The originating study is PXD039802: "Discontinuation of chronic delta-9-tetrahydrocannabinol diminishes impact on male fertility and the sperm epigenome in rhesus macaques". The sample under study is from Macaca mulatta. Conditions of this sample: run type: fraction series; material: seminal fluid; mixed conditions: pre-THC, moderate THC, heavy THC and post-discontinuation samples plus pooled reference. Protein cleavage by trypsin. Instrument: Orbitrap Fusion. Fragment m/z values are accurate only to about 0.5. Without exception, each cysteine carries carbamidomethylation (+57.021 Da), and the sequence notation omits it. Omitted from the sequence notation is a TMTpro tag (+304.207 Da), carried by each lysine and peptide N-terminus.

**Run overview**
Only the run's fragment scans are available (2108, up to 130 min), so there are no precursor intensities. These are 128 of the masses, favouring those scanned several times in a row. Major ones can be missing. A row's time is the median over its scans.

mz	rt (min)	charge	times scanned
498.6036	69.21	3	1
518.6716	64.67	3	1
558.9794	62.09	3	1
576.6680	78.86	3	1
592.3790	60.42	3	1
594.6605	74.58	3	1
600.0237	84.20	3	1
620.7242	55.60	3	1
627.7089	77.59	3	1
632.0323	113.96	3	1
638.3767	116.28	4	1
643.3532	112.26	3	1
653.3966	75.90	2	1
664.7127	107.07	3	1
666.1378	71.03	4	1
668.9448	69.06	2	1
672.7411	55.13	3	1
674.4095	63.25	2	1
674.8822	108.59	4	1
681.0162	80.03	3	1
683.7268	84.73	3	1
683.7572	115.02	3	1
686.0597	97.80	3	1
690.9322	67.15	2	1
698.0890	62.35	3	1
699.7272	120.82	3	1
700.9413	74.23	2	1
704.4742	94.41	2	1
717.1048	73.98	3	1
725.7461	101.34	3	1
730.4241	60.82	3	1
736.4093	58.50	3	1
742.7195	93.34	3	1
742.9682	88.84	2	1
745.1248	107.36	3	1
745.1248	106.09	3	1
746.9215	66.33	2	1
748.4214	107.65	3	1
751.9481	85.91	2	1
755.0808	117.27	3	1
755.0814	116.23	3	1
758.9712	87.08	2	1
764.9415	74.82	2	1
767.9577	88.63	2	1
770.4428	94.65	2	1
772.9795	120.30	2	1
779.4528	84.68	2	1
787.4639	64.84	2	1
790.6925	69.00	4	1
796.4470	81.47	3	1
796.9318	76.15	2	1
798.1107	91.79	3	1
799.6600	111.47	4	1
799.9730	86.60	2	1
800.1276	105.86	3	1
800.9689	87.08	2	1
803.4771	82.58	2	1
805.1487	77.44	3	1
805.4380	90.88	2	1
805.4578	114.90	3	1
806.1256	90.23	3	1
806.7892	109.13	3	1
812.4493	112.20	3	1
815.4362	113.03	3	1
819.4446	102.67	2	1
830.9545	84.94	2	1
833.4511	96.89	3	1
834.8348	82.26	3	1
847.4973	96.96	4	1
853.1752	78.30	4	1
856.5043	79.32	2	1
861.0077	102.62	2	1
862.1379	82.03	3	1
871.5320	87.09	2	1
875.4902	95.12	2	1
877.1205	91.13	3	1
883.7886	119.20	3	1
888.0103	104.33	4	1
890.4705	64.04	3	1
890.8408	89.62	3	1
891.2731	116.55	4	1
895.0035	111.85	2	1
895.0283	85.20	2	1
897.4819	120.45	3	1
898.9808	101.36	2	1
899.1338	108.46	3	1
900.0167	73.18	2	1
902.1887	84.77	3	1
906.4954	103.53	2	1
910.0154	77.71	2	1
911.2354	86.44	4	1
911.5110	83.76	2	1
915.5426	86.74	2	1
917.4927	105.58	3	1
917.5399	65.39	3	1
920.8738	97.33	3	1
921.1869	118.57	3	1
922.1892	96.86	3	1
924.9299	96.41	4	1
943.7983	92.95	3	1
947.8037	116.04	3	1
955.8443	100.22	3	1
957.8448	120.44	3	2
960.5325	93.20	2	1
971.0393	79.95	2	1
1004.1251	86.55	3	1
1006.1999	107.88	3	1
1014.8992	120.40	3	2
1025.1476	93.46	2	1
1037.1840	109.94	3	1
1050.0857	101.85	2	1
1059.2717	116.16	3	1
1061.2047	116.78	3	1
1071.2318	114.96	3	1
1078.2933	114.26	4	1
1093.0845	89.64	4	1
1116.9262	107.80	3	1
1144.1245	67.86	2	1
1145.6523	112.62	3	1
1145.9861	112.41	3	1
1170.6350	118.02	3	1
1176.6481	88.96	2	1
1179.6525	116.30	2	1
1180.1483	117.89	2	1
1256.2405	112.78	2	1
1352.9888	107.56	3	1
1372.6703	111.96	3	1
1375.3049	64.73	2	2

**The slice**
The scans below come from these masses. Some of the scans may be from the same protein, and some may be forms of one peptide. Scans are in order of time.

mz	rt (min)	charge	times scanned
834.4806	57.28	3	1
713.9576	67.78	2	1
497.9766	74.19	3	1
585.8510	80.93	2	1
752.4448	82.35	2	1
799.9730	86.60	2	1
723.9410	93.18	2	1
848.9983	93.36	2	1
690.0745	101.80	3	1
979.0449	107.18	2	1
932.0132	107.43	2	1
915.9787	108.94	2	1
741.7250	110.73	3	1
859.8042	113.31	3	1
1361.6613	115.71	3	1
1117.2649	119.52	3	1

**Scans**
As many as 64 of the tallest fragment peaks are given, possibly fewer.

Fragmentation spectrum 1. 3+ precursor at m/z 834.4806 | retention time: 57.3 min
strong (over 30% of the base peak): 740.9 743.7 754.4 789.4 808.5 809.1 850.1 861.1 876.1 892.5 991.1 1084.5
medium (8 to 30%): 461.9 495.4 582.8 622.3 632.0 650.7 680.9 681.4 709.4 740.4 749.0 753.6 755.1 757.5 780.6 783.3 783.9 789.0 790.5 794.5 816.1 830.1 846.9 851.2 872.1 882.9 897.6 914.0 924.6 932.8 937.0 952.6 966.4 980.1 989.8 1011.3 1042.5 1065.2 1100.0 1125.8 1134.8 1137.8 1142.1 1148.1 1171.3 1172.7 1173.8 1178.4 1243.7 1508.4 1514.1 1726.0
Peak identities: 622.3 y3+ +NGK, 709.4 y4+ +S, 808.5 y5+ +V, 882.9 y14++, 495.4 b3++ +KDH, 680.9 b7++, 754.4 b8++ +F, 1243.7 b6-H2O+, 789.0 b9-H2O++
Best candidate: KDHSGQVFSVVSNGK - 75%

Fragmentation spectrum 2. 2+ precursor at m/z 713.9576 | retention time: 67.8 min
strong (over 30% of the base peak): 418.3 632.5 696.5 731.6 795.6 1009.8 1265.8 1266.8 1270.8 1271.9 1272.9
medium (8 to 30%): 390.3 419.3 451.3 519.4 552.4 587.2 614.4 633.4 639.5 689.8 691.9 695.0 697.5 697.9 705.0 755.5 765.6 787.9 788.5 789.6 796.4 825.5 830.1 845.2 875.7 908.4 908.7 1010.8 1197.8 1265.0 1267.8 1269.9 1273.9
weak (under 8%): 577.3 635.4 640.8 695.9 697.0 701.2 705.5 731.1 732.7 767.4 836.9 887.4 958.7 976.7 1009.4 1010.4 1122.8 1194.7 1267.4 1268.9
Peak identities: 451.3 y1+ +K, 552.4 y2+ +T, 639.5 y3+ +S, 696.5 y4+ +G, 795.6 y5+ +V, 908.7 y6+ +L, 1009.8 y7+ +T, 418.3 b1+ +I, 519.4 b2+ +T, 632.5 b3+ +L, 731.6 b4+ +V, 788.5 b5+ +G, 875.7 b6+ +S, 976.7 b7+ +T, 614.4 b3-H2O+, 958.7 b7-H2O+, 390.3 a1+, 705.0 p-H2O++, 419.3 b1+ isotope, 633.4 b3+ isotope, 732.7 b4+ isotope, 789.6 b5+ isotope, 796.4 y5+ isotope
Best candidate: ITLVGSTK - 99%

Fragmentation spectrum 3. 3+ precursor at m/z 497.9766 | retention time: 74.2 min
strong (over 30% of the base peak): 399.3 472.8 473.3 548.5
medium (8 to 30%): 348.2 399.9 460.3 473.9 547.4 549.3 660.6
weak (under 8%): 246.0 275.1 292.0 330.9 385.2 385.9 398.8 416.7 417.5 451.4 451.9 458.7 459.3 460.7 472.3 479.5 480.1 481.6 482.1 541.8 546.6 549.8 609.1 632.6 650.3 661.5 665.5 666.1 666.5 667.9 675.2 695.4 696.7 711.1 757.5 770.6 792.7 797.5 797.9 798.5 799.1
Peak identities: 548.5 y2+ +PK, 348.2 y3++ +F, 547.4 b2+ +LE, 660.6 b3+ +L, 797.5 b4+ +H, 399.3 b4++, 472.8 b5++ +F, 632.6 a3+, 549.3 y2+ isotope, 661.5 b3+ isotope
Best candidate: LELHFPK - 80%; alternatively EILHFPK - 15%
More than one sequence is compatible with the scan.

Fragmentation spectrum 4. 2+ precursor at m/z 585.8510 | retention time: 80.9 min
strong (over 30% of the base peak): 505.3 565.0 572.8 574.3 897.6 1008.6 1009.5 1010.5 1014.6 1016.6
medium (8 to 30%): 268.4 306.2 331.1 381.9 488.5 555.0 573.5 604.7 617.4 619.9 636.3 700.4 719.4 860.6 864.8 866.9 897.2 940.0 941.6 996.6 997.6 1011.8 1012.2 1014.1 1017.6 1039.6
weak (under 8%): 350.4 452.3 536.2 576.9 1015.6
Peak identities: 331.1 y3+ +GVR, 268.4 y5++ +GF, 719.4 y7+ +IA, 452.3 b1+ +F, 636.3 b3+ +IA, 897.6 b6+ +GFG, 996.6 b7+ +V, 576.9 p-H2O++
Best candidate: FIAGFGVR - 90%

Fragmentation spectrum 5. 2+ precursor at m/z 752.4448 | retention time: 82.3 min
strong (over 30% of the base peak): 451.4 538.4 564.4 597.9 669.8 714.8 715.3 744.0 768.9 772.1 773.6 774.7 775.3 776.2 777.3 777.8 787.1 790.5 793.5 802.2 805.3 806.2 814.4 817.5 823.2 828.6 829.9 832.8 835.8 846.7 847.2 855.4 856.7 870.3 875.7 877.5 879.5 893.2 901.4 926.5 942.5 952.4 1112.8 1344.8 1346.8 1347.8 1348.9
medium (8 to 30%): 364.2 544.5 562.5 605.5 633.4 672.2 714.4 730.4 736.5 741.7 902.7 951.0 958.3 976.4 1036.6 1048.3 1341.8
Peak identities: 451.4 y1+ +K, 564.4 y2+ +L, 942.5 y5+ +ACF, 1112.8 y7+ +GI, 562.5 b3+ +SGI, 633.4 b4+ +A, 793.5 b5+ +C, 544.5 b3-H2O+, 364.2 a1+
Best candidate: SGIACFLK - 90%

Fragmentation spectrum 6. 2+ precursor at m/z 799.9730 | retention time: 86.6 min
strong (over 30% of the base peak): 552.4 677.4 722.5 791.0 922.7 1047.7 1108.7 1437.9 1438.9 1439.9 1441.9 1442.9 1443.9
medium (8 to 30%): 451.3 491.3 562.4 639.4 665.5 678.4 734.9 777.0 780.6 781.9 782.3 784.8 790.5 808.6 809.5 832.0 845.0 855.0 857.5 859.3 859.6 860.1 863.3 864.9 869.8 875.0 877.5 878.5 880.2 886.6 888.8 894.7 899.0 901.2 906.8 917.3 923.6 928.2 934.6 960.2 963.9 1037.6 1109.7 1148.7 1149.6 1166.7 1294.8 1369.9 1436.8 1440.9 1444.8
Peak identities: 451.3 y1+ +K, 552.4 y2+ +T, 665.5 y3+ +I, 722.5 y4+ +G, 809.5 y5+ +S, 922.7 y6+ +L, 1037.6 y7+ +D, 1108.7 y8+ +A, 491.3 b1+ +W, 562.4 b2+ +A, 677.4 b3+ +D, 790.5 b4+ +L, 877.5 b5+ +S, 934.6 b6+ +G, 1047.7 b7+ +I, 1148.7 b8+ +T, 791.0 p-H2O++, 678.4 b3+ isotope, 878.5 b5+ isotope, 923.6 y6+ isotope, 1109.7 y8+ isotope, 1149.6 b8+ isotope
Best candidate: WADLSGITK - 99%

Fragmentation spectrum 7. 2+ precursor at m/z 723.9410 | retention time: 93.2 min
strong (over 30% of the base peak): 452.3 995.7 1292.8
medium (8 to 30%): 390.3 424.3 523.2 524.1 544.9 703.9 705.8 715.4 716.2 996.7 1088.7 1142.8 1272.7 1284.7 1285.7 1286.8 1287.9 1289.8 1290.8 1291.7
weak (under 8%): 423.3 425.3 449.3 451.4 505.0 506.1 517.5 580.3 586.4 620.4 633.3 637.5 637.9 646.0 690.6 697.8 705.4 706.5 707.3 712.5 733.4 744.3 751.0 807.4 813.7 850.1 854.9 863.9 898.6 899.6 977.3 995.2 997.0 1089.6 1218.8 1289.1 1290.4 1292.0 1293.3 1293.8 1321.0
Peak identities: 586.4 y5+, 898.6 y8+ +ALQ, 995.7 y9+ +P, 452.3 b1+ +F, 620.4 b3+ +PA, 733.4 b4+ +L, 1088.7 b7+ +QNL, 1272.7 b9+ +AL, 1142.8 b8-NH3+, 424.3 a1+, 705.4 a4+, 996.7 y9+ isotope, 1089.6 b7+ isotope
Best candidate: FPALQNLALR - 99%

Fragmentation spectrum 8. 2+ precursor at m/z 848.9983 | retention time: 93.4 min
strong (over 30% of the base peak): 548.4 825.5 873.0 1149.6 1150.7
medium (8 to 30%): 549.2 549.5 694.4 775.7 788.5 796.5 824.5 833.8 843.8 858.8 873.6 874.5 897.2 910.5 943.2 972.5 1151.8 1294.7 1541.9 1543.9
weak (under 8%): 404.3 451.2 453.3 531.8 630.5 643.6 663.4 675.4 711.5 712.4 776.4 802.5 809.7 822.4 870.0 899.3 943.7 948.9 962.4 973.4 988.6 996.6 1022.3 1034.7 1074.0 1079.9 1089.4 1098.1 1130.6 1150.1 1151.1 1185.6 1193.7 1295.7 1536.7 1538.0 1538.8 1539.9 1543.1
Peak identities: 451.2 y1+ +K, 548.4 y2+ +P, 663.4 y3+ +D, 776.4 y4+ +L, 873.6 y5+ +P, 711.5 b3+ +FQM, 824.5 b4+ +I, 1034.7 b6+ +PL, 1149.6 b7+ +D, 694.4 b3-NH3+, 796.5 a4+, 549.2 y2+ isotope, 874.5 y5+ isotope
Best candidate: FQMIPLDPK - 99%

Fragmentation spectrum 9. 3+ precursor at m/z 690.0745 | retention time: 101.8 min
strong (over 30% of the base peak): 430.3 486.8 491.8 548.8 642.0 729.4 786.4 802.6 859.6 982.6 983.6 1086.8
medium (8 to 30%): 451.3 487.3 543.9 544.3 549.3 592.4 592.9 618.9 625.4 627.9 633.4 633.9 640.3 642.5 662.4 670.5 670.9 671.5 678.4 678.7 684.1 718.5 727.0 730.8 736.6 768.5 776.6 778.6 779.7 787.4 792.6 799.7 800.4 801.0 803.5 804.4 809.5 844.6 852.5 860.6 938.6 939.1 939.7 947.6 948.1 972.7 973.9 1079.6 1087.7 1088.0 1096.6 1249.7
Peak identities: 729.4 y6+, 786.4 y7+ +G, 982.6 y9+ +PV, 491.8 y9++, 1096.6 y10+ +N, 548.8 y10++, 633.9 y12++ +GL, 802.6 b5+, 859.6 b6+ +G, 972.7 b7+ +L, 1086.8 b8+ +N, 543.9 b8++, 592.4 b9++ +P, 642.0 b10++ +V, 670.5 b11++ +G, 947.6 b16++, 1079.6 y10-NH3+, 671.5 b4-H2O+, 787.4 y7+ isotope, 803.5 b5+ isotope, 860.6 b6+ isotope, 973.9 b7+ isotope, 983.6 y9+ isotope, 1087.7 b8+ isotope
Best candidate: LGTLIGLNPVGPESQIR - 90%

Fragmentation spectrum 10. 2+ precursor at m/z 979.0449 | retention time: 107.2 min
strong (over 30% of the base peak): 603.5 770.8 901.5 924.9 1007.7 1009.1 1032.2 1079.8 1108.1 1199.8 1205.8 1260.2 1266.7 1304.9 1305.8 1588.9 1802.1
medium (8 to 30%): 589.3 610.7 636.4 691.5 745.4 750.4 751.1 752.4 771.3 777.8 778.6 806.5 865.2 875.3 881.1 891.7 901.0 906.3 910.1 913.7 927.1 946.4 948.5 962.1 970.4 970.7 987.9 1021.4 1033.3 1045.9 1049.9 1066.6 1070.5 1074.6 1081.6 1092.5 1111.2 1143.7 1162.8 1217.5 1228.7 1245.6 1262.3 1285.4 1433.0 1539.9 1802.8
Peak identities: 752.4 y7+, 1066.6 y10+ +SNL, 1266.7 y12+ +SI, 1539.9 y14+ +CL, 770.8 y14++, 691.5 b3+ +LCL, 778.6 b4+ +S, 891.7 b5+ +I, 1205.8 b8+ +SNL, 1304.9 b9+ +V, 1433.0 b10+ +Q, 1588.9 b12+ +GV, 1802.1 b14+ +NV, 636.4 y6-NH3+, 1074.6 b7-H2O+, 750.4 a4+, 970.4 p-H2O++, 1305.8 b9+ isotope
Best candidate: LCLSISNLVQGVNVH - 99%

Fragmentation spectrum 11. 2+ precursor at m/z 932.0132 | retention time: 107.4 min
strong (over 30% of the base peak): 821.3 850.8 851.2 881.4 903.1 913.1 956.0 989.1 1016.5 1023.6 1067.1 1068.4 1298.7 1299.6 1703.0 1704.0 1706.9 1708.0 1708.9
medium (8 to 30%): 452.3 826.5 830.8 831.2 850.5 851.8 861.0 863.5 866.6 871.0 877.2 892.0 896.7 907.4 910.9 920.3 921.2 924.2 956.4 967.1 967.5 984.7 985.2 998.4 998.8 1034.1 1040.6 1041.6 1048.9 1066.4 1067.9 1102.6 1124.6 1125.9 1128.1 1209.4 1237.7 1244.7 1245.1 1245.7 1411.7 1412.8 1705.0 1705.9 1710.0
Peak identities: 1124.6 y10+, 1298.7 y12+ +SS, 1411.7 y13+ +L, 452.3 b1+ +F, 826.5 b5+, 1102.6 b7+ +LY, 907.4 y8-NH3+, 1412.8 y13+ isotope
Best candidate: FLSSSLYTALTEAR - 90%

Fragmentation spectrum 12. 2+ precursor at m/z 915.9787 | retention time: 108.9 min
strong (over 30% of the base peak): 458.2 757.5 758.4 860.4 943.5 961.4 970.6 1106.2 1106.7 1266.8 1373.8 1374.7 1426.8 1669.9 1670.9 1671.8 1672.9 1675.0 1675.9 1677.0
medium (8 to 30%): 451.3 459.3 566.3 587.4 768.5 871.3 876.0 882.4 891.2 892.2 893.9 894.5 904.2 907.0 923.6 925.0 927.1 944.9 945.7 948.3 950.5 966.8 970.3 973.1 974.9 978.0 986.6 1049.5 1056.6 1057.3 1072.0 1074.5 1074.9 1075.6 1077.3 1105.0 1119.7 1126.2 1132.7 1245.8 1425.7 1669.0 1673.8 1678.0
Peak identities: 458.2 y3+ +PWR, 587.4 y4+ +E, 757.5 y6+ +GI, 1425.7 y11+, 566.3 b2+ +TC, 860.4 b4+ +FF, 961.4 b5+ +T, 1074.5 b6+ +I, 1373.8 b9+ +GIE, 943.5 b5-H2O+, 1056.6 b6-H2O+, 907.0 p-H2O++, 1374.7 b9+ isotope
Best candidate: TCFFTIGIEPWR - 99%

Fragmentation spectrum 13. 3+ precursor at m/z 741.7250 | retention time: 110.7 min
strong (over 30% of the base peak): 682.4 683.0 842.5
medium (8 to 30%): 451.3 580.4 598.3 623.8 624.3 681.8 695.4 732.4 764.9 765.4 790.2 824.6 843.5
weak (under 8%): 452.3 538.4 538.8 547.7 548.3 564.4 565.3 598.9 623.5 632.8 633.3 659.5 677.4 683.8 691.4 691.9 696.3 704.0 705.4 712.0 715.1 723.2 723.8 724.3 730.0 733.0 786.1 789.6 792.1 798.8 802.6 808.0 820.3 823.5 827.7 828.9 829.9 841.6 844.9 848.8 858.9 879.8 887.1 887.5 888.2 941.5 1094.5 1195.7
Peak identities: nothing assigned
Best candidate: unassigned

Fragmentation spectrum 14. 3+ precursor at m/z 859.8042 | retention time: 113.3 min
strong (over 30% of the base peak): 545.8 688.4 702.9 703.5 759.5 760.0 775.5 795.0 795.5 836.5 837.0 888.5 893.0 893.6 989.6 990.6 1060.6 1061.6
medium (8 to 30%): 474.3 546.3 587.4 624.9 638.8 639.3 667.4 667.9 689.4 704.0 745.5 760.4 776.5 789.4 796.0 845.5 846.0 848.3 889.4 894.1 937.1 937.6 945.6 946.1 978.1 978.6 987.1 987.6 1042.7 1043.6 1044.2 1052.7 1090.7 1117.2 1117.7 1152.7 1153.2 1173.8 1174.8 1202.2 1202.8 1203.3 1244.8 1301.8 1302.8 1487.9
Peak identities: 474.3 y4+, 587.4 y5+ +L, 688.4 y6+ +T, 775.5 y7+ +S, 989.6 y9+ +TI, 1060.6 y10+ +A, 1173.8 y11+ +L, 1244.8 y12+ +A, 1301.8 y13+ +G, 1487.9 y14+ +W, 789.4 b4+, 1090.7 b7+ +VSD, 545.8 b7++, 667.4 b9++ +WG, 702.9 b10++ +A, 759.5 b11++ +L, 795.0 b12++ +A, 945.6 b15++ +TIS, 1052.7 b17++ +TL, 1117.2 b18++ +E, 1152.7 b19++ +A, 1202.2 b20++ +V, 1042.7 y10-H2O+, 893.0 b14-H2O++, 987.1 b16-H2O++, 836.5 b13-H2O++ or y16-H2O++, 845.5 y16++ or b13++, 888.5 y8+ or b5+, 1043.6 b17-H2O++ or y10-NH3+, 689.4 y6+ isotope, 776.5 y7+ isotope, 990.6 y9+ isotope, 1061.6 y10+ isotope, 1174.8 y11+ isotope, 1302.8 y13+ isotope
Best candidate: FVTHVSDWGALATISTLEAVR - 99%

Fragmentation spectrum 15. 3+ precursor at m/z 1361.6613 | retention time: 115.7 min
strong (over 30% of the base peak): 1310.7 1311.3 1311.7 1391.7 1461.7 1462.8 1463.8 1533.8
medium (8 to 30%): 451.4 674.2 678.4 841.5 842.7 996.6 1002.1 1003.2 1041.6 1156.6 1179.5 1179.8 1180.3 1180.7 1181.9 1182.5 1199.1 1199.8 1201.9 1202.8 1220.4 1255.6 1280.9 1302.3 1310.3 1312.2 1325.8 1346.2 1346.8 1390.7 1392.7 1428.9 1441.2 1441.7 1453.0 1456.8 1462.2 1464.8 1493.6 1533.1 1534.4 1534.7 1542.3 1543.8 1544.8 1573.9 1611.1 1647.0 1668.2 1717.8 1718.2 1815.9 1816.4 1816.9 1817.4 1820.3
Peak identities: nothing assigned
Best candidate: no confident match

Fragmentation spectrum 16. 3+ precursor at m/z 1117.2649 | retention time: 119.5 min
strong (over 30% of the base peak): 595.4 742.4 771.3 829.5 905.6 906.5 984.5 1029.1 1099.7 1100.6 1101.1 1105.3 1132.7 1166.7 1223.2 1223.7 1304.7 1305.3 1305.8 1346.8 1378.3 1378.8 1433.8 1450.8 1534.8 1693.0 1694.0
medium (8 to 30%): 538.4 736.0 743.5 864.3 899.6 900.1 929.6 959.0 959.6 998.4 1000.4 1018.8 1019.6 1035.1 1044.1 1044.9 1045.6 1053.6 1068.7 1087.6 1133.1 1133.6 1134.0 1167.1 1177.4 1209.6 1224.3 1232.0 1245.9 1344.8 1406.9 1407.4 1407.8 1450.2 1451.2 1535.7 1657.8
Peak identities: nothing assigned
Best candidate: unknown

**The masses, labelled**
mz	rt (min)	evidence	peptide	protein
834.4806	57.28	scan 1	KDHSGQVFSVVSNGK (uncertain)	THBS1, if the peptide is right
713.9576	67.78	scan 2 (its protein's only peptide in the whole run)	ITLVGSTK	SCN4B (rests on one peptide)
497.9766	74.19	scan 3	LELHFPK (uncertain)	SERPINA4, if the peptide is right
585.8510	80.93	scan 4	FIAGFGVR	BPIFB2
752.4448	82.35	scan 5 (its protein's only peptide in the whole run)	SGIACFLK	TNFSF10 (rests on one peptide)
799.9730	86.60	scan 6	WADLSGITK	SERPINA4
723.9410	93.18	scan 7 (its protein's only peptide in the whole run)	FPALQNLALR	Monocyte differentiation antigen CD14 (G7MUY7) (rests on one peptide)
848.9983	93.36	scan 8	FQMIPLDPK	THBS1
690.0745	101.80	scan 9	LGTLIGLNPVGPESQIR	BPIFB2
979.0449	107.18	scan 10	LCLSISNLVQGVNVH	BPIFB2
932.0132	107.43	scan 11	FLSSSLYTALTEAR	MAN2A1
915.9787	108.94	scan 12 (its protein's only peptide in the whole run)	TCFFTIGIEPWR	Cystatin domain-containing protein (F6ZNQ2) (rests on one peptide)
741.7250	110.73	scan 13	unlabelled	-
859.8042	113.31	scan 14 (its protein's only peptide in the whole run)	FVTHVSDWGALATISTLEAVR	CREG1 (rests on one peptide)
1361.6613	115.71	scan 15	unlabelled	-
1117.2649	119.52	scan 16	unlabelled	-

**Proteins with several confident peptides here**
- Scans 4, 9 and 10: 3 peptides of BPI fold containing family B member 2 (BPIFB2, A0A5F7Z812). These scans cover residues 83-90 and 173-204 of its 458 residues.